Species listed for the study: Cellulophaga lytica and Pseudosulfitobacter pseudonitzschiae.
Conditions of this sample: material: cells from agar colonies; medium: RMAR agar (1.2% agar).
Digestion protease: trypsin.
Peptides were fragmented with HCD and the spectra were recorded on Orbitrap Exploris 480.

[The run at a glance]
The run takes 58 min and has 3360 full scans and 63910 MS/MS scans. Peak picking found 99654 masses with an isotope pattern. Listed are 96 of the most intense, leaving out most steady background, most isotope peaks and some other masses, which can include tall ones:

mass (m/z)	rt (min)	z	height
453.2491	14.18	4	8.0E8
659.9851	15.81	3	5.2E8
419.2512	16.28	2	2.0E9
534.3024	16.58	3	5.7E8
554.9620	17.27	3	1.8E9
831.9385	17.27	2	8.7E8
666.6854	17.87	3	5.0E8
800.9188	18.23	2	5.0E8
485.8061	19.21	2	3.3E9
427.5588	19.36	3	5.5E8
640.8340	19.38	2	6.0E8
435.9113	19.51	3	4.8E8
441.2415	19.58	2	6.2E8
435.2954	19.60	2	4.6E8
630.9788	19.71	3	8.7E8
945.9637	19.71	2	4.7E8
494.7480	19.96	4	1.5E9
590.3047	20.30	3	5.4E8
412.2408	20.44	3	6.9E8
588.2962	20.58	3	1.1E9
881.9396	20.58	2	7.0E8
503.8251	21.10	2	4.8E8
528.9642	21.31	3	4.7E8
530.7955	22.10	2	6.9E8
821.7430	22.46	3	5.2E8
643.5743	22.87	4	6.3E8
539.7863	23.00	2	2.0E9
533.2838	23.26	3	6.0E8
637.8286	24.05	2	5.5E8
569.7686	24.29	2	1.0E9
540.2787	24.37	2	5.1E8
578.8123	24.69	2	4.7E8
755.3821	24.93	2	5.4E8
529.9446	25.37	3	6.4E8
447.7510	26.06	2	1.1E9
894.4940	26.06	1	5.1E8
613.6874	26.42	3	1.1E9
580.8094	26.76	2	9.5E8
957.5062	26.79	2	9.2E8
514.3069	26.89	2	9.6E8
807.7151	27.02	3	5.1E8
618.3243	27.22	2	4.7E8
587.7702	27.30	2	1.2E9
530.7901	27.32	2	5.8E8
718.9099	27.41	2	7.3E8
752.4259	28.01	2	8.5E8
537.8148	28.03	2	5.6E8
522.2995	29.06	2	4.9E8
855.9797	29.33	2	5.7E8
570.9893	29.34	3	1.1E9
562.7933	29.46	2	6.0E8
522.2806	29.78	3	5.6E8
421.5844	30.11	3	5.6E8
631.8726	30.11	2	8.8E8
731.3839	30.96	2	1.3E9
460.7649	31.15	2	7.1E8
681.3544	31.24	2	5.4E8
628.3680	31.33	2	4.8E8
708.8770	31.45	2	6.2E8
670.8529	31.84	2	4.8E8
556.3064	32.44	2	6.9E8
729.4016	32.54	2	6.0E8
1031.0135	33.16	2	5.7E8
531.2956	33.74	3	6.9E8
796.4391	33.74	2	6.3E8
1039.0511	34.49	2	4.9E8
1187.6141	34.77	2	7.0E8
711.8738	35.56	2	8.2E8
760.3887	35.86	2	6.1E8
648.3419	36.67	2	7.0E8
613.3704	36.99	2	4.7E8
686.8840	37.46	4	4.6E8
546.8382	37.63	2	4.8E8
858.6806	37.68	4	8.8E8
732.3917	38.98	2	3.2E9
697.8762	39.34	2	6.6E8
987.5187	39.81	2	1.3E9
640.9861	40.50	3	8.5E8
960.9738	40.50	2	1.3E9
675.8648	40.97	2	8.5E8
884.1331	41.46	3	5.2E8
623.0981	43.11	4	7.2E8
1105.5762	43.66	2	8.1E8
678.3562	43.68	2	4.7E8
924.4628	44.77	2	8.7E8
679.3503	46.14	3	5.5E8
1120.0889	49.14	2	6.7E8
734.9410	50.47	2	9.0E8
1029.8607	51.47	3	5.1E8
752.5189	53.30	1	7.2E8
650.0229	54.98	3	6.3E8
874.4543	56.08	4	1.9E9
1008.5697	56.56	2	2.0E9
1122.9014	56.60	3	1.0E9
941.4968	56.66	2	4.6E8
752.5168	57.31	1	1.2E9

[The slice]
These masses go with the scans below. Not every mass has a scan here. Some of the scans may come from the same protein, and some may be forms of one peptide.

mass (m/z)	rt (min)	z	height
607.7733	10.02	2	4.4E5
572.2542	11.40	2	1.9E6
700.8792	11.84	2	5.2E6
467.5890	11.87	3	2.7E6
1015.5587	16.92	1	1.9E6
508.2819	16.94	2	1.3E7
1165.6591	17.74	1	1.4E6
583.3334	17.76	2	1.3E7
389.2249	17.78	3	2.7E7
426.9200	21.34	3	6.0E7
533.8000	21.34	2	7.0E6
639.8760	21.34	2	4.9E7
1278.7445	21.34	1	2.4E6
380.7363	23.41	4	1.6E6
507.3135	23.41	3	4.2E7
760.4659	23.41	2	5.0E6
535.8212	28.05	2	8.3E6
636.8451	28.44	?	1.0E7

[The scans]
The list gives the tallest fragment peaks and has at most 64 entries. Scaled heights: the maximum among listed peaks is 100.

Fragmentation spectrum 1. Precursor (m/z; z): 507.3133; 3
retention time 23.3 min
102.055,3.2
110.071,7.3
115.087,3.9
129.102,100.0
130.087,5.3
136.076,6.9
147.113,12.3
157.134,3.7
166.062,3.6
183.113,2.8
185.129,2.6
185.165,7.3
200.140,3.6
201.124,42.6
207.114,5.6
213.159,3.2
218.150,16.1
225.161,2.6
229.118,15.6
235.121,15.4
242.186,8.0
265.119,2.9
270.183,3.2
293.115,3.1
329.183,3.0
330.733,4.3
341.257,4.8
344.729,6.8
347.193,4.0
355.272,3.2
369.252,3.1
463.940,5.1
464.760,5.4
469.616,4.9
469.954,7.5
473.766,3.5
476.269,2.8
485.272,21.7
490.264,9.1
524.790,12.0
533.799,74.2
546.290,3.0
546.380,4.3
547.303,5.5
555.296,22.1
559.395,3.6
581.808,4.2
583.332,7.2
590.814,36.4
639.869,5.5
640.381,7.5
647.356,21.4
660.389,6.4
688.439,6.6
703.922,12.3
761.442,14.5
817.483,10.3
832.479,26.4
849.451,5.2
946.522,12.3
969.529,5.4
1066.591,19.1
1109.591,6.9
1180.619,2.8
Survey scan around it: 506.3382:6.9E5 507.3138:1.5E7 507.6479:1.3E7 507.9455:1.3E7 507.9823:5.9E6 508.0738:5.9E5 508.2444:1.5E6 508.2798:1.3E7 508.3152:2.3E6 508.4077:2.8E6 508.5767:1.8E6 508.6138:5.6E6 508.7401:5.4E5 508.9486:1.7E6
Putative peptide: LKLVPHATLSIEAK - high
Source protein: Putative regulatory protein (Celly_1071, F0REU5)
Peak identities:
* 102.055 = E immonium
* 110.071 = H immonium
* 129.102 = y1-18
* 130.087 = y1-17
* 147.113 = y1
* 185.165 = int(LV-28)
* 200.140 = y2-18
* 201.124 = y2-17
* 213.159 = int(LV)
* 218.150 = y2
* 225.161 = b2-17
* 235.121 = int(PH)
* 242.186 = b2
* 329.183 = y3-18
* 341.257 = int(KLV)
* 344.729 = b6^2
* 347.193 = y3
* 355.272 = b3
* 469.616 = y13^3
* 469.954 = y13^3+i
* 476.269 = y9-18^2
* 485.272 = y9^2
* 524.790 = y10-18^2
* 533.799 = y10^2
* 547.303 = y5
* 583.332 = y11^2
* 639.869 = y12^2
* 660.389 = y6
* 703.922 = y13^2
* 761.442 = y7
* 832.479 = y8
* 969.529 = y9
* 1066.591 = y10
Likely co-fragmented peptide: DLIAYEEEVGKKK, 3+, precursor 507.94. Ions: b2 229.118, y5 559.395, y6 688.439, y7 817.483, y8 946.522, y9 1109.591, y10 1180.619

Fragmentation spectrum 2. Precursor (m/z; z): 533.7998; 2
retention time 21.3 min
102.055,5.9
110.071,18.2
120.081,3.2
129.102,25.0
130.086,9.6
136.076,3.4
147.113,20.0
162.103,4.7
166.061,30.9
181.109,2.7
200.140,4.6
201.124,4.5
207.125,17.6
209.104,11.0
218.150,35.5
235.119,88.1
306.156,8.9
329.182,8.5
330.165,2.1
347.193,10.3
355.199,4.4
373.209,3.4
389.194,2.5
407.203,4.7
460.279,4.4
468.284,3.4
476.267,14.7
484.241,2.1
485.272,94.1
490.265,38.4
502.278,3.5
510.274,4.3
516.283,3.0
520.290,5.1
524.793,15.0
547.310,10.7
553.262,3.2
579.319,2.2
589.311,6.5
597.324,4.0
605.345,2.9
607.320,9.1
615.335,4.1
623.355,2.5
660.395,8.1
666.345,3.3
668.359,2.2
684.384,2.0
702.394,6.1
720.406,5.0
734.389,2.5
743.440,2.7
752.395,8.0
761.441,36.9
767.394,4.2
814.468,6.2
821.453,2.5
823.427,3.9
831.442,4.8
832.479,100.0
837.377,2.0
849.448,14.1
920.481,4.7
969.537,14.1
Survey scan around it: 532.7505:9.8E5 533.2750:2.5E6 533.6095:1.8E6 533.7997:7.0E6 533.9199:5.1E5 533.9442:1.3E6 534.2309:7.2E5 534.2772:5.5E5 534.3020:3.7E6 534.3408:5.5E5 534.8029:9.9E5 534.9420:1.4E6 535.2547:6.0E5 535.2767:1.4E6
Compared with scan 1, the neutral mass is about 453.33 Da lighter. Recurring here: that scan's y2, y3, y5, y6, y7, y8, y9 and y9^2.
Putative peptide: PHATLSIEAK - high
Source protein: Putative regulatory protein (Celly_1071, F0REU5)
Peak identities:
* 102.055 = E immonium
* 110.071 = H immonium
* 129.102 = y1-18
* 130.086 = y1-17
* 147.113 = y1
* 181.109 = int(HA-28)
* 200.140 = y2-18
* 201.124 = y2-17
* 207.125 = a2
* 209.104 = int(HA)
* 218.150 = y2
* 235.119 = b2
* 306.156 = b3
* 329.182 = y3-18
* 330.165 = y3-17
* 347.193 = y3
* 373.209 = int(ATLS)
* 389.194 = b4-18
* 407.203 = b4
* 460.279 = y4
* 476.267 = y9-18^2
* 485.272 = y9^2
* 502.278 = b5-18
* 520.290 = b5
* 524.793 = precursor-18^2
* 547.310 = y5
* 589.311 = b6-18
* 607.320 = b6
* 660.395 = y6
* 702.394 = b7-18
* 720.406 = b7
* 761.441 = y7
* 814.468 = y8-18
* 821.453 = a8
* 831.442 = b8-18
* 832.479 = y8
* 849.448 = b8
* 920.481 = b9
* 969.537 = y9

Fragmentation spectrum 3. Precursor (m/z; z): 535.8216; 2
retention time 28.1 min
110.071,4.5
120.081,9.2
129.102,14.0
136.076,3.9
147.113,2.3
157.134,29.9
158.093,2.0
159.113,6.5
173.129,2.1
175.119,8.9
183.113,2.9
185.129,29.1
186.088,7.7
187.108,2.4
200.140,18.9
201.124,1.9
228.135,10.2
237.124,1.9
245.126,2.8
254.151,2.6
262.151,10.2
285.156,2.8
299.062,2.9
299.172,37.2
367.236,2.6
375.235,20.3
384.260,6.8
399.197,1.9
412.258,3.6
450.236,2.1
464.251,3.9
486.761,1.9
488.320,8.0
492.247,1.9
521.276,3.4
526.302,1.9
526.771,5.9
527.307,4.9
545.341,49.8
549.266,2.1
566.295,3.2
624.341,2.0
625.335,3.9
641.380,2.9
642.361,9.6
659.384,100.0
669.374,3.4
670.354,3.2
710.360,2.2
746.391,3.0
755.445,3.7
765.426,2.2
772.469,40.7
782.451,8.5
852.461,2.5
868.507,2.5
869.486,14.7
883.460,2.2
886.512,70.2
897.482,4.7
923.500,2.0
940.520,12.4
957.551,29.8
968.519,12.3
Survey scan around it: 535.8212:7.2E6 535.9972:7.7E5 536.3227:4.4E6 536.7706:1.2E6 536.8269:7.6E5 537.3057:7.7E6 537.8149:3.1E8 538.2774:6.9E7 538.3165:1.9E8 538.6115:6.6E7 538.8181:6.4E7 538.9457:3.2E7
Putative peptide: no peptide assigned

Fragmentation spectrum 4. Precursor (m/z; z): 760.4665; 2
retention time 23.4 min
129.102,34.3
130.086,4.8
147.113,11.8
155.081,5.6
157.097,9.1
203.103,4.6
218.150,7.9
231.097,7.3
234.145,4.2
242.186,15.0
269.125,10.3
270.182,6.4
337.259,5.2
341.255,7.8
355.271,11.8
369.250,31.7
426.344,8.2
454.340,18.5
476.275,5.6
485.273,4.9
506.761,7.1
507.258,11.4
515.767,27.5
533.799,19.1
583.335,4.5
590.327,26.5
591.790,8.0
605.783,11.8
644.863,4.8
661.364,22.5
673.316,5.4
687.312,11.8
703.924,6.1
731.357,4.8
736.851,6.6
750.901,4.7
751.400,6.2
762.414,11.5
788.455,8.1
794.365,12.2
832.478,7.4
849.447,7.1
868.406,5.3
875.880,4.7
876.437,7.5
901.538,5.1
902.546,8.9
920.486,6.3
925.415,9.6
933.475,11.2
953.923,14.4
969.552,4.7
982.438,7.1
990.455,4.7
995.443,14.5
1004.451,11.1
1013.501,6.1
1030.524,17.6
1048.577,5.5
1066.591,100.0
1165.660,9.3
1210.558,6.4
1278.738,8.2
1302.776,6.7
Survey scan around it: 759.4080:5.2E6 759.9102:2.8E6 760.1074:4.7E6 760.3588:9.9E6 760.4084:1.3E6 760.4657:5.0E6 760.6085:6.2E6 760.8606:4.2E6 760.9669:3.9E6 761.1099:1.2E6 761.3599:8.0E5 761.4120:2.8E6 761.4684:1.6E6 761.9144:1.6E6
Same neutral mass as scan 1, in a different charge state and at about the same time. The peaks in common include that scan's y1, y2, y8, y9^2, y10, y10^2, y11^2 and y13^2.
Putative peptide: LKLVPHATLSIEAK - high
Source protein: Putative regulatory protein (Celly_1071, F0REU5)
Peak identities:
* 129.102 = y1-18
* 130.086 = y1-17
* 147.113 = y1
* 218.150 = y2
* 242.186 = b2
* 337.259 = b3-18
* 341.255 = int(KLV)
* 355.271 = b3
* 426.344 = a4
* 454.340 = b4
* 485.273 = y9^2
* 533.799 = y10^2
* 583.335 = y11^2
* 703.924 = y13^2
* 832.478 = y8
* 1048.577 = y10-18
* 1066.591 = y10
* 1165.660 = y11
* 1278.738 = y12
* 1302.776 = b12
Likely co-fragmented peptide: VGADSPENRFHYVDFDGTPGNTAGGNKSK, 4+, precursor 760.11. Ions: b2 157.097, y2 234.145, y6 590.327, y7 661.364, y8 762.414, y10 933.475, y11 1030.524, b11 1210.558

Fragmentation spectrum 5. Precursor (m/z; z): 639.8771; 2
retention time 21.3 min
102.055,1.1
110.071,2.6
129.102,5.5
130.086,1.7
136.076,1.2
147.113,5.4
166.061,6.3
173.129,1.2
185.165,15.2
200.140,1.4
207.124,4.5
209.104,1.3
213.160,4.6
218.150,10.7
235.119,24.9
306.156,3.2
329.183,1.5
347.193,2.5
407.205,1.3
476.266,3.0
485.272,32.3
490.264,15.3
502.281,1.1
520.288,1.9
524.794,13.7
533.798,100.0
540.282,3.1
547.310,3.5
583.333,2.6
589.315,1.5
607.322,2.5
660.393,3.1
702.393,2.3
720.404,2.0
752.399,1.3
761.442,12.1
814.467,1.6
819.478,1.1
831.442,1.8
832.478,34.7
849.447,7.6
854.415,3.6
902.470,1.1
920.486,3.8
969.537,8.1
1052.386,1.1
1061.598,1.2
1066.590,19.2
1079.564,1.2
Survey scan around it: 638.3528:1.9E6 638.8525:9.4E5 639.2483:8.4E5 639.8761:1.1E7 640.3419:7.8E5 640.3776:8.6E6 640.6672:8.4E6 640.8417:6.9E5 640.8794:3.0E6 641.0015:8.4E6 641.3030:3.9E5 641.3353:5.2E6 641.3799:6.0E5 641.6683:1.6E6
Against scan 2, the neutral mass is about 212.15 Da heavier. The two peak together, so the shorter may have broken off the longer in the ion source. The peaks in common include scan 2's y2, y3, y5, y6, y7, y8, y9 and y9^2. Shifted by that mass: that scan's b6 to 819.478 (b8 here), b8 to 1061.598 (b10 here).
Putative peptide: LVPHATLSIEAK - high
Source protein: Putative regulatory protein (Celly_1071, F0REU5)
Peak identities:
* 102.055 = E immonium
* 110.071 = H immonium
* 129.102 = y1-18
* 130.086 = y1-17
* 147.113 = y1
* 185.165 = a2
* 200.140 = y2-18
* 207.124 = int(PH-28)
* 209.104 = int(HA)
* 213.160 = b2
* 218.150 = y2
* 235.119 = int(PH)
* 306.156 = int(PHA)
* 329.183 = y3-18
* 347.193 = y3
* 407.205 = int(PHAT)
* 476.266 = y9-18^2
* 485.272 = y9^2
* 520.288 = int(PHATL)
* 524.794 = y10-18^2
* 533.798 = y10^2
* 547.310 = y5
* 583.333 = y11^2
* 607.322 = int(PHATLS)
* 660.393 = y6
* 761.442 = y7
* 814.467 = y8-18
* 819.478 = b8
* 832.478 = y8
* 969.537 = y9
* 1061.598 = b10
* 1066.590 = y10

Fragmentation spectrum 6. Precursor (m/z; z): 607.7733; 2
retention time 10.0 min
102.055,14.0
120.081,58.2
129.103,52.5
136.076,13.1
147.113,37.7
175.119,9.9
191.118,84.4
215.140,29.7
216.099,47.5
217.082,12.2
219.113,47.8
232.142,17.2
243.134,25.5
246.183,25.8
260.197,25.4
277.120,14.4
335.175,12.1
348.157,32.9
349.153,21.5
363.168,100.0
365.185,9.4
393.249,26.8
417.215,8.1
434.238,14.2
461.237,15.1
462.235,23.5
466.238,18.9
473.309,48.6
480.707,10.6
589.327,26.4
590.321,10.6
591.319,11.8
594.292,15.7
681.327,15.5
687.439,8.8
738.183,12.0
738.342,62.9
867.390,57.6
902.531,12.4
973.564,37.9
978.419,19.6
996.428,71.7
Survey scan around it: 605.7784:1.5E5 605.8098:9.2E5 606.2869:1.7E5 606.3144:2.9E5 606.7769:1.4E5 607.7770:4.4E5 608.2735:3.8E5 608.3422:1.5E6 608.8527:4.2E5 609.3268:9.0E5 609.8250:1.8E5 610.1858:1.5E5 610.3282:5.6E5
Putative peptide: AFEEGSQTMSK - high
Source protein: Putative regulatory protein (Celly_1071, F0REU5)
Peak identities:
* 102.055 = E immonium
* 120.081 = F immonium
* 129.103 = y1-18
* 147.113 = y1
* 191.118 = a2
* 216.099 = int(SQ)
* 219.113 = b2
* 277.120 = int(FE)
* 348.157 = b3
* 365.185 = y3
* 466.238 = y4
* 594.292 = y5
* 681.327 = y6
* 738.342 = y7
* 867.390 = y8
* 978.419 = y9-18
* 996.428 = y9

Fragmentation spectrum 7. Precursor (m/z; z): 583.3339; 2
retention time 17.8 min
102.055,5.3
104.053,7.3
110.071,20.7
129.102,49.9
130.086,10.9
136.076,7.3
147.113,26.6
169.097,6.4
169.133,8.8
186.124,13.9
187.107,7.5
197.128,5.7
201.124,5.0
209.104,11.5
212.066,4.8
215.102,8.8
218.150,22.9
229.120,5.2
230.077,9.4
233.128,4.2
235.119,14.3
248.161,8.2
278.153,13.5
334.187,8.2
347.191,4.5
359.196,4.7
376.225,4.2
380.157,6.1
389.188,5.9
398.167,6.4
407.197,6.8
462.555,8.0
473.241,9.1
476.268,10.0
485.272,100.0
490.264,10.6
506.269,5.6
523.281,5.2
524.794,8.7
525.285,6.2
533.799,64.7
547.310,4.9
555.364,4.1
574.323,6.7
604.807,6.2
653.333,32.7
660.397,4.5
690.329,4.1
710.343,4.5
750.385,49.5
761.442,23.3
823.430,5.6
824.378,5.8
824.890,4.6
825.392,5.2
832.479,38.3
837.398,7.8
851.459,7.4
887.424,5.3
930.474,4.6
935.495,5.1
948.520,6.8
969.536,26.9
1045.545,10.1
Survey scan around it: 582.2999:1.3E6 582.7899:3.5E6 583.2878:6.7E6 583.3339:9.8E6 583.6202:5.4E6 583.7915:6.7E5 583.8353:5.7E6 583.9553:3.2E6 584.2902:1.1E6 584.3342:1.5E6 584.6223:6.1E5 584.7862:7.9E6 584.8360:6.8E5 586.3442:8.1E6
Compared with scan 2, the neutral mass is about 99.07 Da heavier. The peaks in common include that scan's y2, y3, y5, y6, y7, y8, y9 and y9^2. Moved by the same mass: that scan's b2 to 334.187 (b3 here), b4 to 506.269 (b5 here), b8 to 948.520 (b9 here).
Putative peptide: VPHATLSIEAK - high
Source protein: Putative regulatory protein (Celly_1071, F0REU5)
Peak identities:
* 102.055 = E immonium
* 110.071 = H immonium
* 129.102 = y1-18
* 130.086 = y1-17
* 147.113 = y1
* 169.133 = a2
* 197.128 = b2
* 201.124 = y2-17
* 209.104 = int(HA)
* 218.150 = y2
* 235.119 = int(PH)
* 334.187 = b3
* 347.191 = y3
* 476.268 = y9-18^2
* 485.272 = y9^2
* 506.269 = b5
* 524.794 = y10-18^2
* 525.285 = y10-17^2
* 533.799 = y10^2
* 547.310 = y5
* 574.323 = precursor-18^2
* 660.397 = y6
* 761.442 = y7
* 832.479 = y8
* 948.520 = b9
* 969.536 = y9

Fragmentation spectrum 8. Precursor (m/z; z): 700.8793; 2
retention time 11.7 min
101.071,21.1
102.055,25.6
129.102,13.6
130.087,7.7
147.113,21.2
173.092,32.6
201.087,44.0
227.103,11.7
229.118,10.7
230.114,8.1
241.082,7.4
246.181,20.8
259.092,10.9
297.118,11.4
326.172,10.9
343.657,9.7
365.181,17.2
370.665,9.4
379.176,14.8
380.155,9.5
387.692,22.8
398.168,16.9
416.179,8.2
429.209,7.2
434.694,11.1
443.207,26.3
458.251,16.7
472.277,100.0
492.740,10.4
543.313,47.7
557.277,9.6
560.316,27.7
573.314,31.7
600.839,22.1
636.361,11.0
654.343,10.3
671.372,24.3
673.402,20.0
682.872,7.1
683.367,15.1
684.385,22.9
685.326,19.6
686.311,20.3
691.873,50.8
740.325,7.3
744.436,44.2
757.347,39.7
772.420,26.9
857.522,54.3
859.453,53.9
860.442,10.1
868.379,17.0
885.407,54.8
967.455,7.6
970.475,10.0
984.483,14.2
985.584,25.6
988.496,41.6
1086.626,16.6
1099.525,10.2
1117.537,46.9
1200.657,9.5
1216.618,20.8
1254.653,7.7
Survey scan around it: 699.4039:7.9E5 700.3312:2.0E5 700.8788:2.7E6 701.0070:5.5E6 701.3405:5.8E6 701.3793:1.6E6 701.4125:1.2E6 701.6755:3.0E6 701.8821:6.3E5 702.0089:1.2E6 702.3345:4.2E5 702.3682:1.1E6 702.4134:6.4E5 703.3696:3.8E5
Putative peptide: EANTQLAIRQEK - high
Source protein: Putative regulatory protein (Celly_1071, F0REU5)
Peak identities:
* 101.071 = Q immonium
* 102.055 = a1
* 129.102 = y1-18
* 130.087 = y1-17
* 147.113 = y1
* 173.092 = a2
* 201.087 = b2
* 297.118 = b3-18
* 398.168 = b4-18
* 416.179 = b4
* 560.316 = y4
* 600.839 = y10^2
* 636.361 = y11^2
* 673.402 = y5
* 691.873 = precursor-18^2
* 744.436 = y6
* 857.522 = y7
* 985.584 = y8
* 1086.626 = y9
* 1200.657 = y10
* 1254.653 = b11
Likely co-fragmented peptide: AEEKNNAQVEESTQAPEVK, 3+, precursor 701.01. Ions: y2 246.181, y4 472.277, y5 543.313, y6 671.372, b6 686.311, b7 757.347, y7 772.420, y8 859.453, b8 885.407, y9 988.496, y10 1117.537

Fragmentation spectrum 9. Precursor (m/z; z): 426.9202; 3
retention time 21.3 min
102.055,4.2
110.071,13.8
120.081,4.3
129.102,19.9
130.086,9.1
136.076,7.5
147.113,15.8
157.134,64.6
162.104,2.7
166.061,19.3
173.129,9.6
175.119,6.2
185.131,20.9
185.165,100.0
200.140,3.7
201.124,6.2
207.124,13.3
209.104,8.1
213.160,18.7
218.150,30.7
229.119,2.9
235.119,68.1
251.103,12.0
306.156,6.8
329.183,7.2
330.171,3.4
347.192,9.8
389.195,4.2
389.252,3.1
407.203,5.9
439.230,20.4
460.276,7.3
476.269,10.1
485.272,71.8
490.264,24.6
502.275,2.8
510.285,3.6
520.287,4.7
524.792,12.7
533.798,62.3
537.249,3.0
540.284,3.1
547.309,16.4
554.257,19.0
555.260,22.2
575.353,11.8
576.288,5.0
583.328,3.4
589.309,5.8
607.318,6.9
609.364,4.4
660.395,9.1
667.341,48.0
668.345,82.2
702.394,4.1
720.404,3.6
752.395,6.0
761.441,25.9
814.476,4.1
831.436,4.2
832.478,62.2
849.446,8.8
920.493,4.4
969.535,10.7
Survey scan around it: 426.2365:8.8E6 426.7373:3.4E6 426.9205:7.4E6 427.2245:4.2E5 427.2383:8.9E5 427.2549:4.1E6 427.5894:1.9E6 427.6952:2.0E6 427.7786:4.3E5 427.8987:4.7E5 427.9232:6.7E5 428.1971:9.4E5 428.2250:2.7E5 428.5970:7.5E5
The same neutral mass as scan 5, in a different charge state and at about the same time. Shared peaks include that scan's y5, y6, y7, y8, y9, y9^2, y10^2 and y11^2.
Putative peptide: LVPHATLSIEAK - high
Source protein: Putative regulatory protein (Celly_1071, F0REU5)
Peak identities:
* 102.055 = E immonium
* 110.071 = H immonium
* 129.102 = y1-18
* 130.086 = y1-17
* 147.113 = y1
* 185.165 = a2
* 200.140 = y2-18
* 201.124 = y2-17
* 207.124 = int(PH-28)
* 209.104 = int(HA)
* 213.160 = b2
* 218.150 = y2
* 235.119 = int(PH)
* 306.156 = int(PHA)
* 329.183 = y3-18
* 347.192 = y3
* 407.203 = int(PHAT)
* 460.276 = y4
* 476.269 = y9-18^2
* 485.272 = y9^2
* 520.287 = int(PHATL)
* 524.792 = y10-18^2
* 533.798 = y10^2
* 547.309 = y5
* 583.328 = y11^2
* 607.318 = int(PHATLS)
* 660.395 = y6
* 761.441 = y7
* 832.478 = y8
* 969.535 = y9

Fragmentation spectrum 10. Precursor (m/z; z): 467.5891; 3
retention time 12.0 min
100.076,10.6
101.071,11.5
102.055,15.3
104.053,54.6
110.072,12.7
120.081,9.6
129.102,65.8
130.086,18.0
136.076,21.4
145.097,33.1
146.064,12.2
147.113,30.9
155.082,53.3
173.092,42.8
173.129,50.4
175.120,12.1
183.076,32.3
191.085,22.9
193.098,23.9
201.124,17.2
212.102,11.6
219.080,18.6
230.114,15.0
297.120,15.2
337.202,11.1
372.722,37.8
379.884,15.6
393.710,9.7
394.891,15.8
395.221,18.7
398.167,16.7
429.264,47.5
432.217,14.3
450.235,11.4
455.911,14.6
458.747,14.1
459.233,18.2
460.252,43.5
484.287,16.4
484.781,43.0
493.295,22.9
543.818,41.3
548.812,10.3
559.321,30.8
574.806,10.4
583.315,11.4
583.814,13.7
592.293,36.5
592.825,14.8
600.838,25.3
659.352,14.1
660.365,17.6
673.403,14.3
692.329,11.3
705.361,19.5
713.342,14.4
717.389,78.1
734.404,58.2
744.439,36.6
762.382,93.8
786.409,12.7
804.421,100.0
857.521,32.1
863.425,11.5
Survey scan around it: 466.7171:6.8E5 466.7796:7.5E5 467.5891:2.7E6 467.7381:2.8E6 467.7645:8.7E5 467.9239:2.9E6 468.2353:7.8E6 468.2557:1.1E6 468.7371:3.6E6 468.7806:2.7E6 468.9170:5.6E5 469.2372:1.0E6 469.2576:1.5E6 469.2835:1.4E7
Same neutral mass as scan 8, in a different charge state and at about the same time. Shared peaks include scan 8's y1, y5, y6, y7 and y10^2.
Putative peptide: EANTQLAIRQEK - high
Source protein: Putative regulatory protein (Celly_1071, F0REU5)
Peak identities:
* 101.071 = Q immonium
* 102.055 = a1
* 129.102 = y1-18
* 130.086 = y1-17
* 147.113 = y1
* 173.092 = a2
* 183.076 = b2-18
* 297.120 = b3-18
* 337.202 = y5^2
* 372.722 = y6^2
* 398.167 = b4-18
* 429.264 = y7^2
* 484.287 = y8-18^2
* 484.781 = y8-17^2
* 493.295 = y8^2
* 543.818 = y9^2
* 600.838 = y10^2
* 673.403 = y5
* 744.439 = y6
* 857.521 = y7
Likely co-fragmented peptide: MSGTVGVER, 2+, precursor 468.24. Ions: y1 175.120, b2 219.080, y4 460.252, y5 559.321, y6 660.365, y7 717.389, y8 804.421

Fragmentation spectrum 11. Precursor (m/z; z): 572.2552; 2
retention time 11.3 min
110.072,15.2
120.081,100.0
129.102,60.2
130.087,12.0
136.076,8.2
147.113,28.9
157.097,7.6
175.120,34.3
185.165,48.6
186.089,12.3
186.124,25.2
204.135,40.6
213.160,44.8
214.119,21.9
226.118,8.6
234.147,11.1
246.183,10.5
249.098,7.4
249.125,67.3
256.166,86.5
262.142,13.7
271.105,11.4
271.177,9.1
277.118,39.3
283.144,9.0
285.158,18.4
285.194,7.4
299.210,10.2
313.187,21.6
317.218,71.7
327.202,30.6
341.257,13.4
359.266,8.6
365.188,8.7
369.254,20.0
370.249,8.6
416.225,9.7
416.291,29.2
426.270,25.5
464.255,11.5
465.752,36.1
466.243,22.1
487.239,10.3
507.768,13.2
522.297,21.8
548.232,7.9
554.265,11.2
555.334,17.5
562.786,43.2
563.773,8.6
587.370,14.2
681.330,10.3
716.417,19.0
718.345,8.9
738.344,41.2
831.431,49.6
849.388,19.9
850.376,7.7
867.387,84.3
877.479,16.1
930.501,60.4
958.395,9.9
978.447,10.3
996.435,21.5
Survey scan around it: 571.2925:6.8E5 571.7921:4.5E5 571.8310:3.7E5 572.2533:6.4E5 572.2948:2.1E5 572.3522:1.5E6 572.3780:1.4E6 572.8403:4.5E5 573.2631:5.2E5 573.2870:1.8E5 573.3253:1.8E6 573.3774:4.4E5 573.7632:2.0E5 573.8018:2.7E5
Compared with scan 6, the neutral mass is about 71.04 Da lighter. Recurring here: that scan's y1, y3, y6, y7, y8 and y9. Moved by the same mass: that scan's b3 to 277.118 (b2 here).
Putative peptide: FEEGSQTMSK - high
Source protein: Putative regulatory protein (Celly_1071, F0REU5)
Peak identities:
* 120.081 = F immonium
* 129.102 = y1-18
* 130.087 = y1-17
* 147.113 = y1
* 234.147 = y2
* 249.125 = a2
* 277.118 = b2
* 365.188 = y3
* 681.330 = y6
* 738.344 = y7
* 849.388 = y8-18
* 850.376 = y8-17
* 867.387 = y8
* 996.435 = y9

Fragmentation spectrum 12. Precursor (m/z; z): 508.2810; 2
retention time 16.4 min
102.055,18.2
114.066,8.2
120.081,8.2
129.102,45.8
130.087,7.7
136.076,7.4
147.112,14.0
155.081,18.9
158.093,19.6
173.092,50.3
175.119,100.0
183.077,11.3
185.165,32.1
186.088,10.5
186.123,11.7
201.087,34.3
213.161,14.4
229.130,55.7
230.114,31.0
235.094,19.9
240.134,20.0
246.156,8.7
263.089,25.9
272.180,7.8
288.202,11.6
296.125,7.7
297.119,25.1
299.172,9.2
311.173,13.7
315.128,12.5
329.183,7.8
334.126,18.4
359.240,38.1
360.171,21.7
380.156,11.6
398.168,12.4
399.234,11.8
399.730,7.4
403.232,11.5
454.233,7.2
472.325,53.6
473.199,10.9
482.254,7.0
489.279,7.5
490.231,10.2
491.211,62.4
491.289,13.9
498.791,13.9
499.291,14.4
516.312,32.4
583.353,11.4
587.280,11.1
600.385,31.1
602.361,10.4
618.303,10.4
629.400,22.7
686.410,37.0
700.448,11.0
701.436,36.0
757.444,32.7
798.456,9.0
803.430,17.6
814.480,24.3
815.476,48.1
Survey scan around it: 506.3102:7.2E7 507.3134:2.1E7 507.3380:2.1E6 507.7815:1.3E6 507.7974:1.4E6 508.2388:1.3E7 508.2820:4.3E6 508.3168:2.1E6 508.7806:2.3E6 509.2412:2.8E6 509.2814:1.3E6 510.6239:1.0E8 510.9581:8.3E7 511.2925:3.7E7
Against scan 8, this peptide measures about 385.20 Da lighter. The peaks in common include scan 8's b2. Moved by the same mass: that scan's y4 to 175.119 (y1 here), y5 to 288.202 (y2 here), y6 to 359.240 (y3 here), y7 to 472.325 (y4 here), y8 to 600.385 (y5 here).
Putative peptide: EANTQLAIR - high
Source protein: Putative regulatory protein (Celly_1071, F0REU5)
Peak identities:
* 102.055 = a1
* 158.093 = y1-17
* 173.092 = a2
* 175.119 = y1
* 183.077 = b2-18
* 186.088 = int(AN)
* 201.087 = b2
* 230.114 = int(TQ)
* 288.202 = y2
* 297.119 = b3-18
* 315.128 = b3
* 359.240 = y3
* 398.168 = b4-18
* 399.234 = y7-18^2
* 399.730 = y7-17^2
* 472.325 = y4
* 583.353 = y5-17
* 600.385 = y5
* 701.436 = y6
* 798.456 = y7-17
* 815.476 = y7
Likely co-fragmented peptide: AENAIINAAK, 2+, precursor 507.78. Ions: y1 147.112, y4 403.232, y5 516.312, y6 629.400, y8 814.480

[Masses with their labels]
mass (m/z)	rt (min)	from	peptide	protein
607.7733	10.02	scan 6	AFEEGSQTMSK	Putative regulatory protein (F0REU5)
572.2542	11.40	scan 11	FEEGSQTMSK	Putative regulatory protein (F0REU5)
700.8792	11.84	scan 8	EANTQLAIRQEK	Putative regulatory protein (F0REU5)
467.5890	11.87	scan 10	EANTQLAIRQEK	Putative regulatory protein (F0REU5)
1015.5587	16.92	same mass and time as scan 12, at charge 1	EANTQLAIR	Putative regulatory protein (F0REU5)
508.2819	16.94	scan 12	EANTQLAIR	Putative regulatory protein (F0REU5)
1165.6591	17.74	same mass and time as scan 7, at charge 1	VPHATLSIEAK	Putative regulatory protein (F0REU5)
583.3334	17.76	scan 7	VPHATLSIEAK	Putative regulatory protein (F0REU5)
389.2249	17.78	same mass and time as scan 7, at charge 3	VPHATLSIEAK	Putative regulatory protein (F0REU5)
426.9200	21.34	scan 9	LVPHATLSIEAK	Putative regulatory protein (F0REU5)
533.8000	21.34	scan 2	PHATLSIEAK	Putative regulatory protein (F0REU5)
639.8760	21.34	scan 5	LVPHATLSIEAK	Putative regulatory protein (F0REU5)
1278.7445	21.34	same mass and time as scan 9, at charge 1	LVPHATLSIEAK	Putative regulatory protein (F0REU5)
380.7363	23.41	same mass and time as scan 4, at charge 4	LKLVPHATLSIEAK	Putative regulatory protein (F0REU5)
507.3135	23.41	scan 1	LKLVPHATLSIEAK	Putative regulatory protein (F0REU5)
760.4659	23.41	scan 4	LKLVPHATLSIEAK	Putative regulatory protein (F0REU5)
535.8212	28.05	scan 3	unassigned	-
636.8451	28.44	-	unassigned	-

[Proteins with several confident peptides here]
- Scans 1, 2, 4, 5, 6, 7, 8, 9, 10, 11 and 12: 8 peptides of Putative regulatory protein (Celly_1071, F0REU5). These scans cover residues 56-78 and 110-123 of its 127 residues.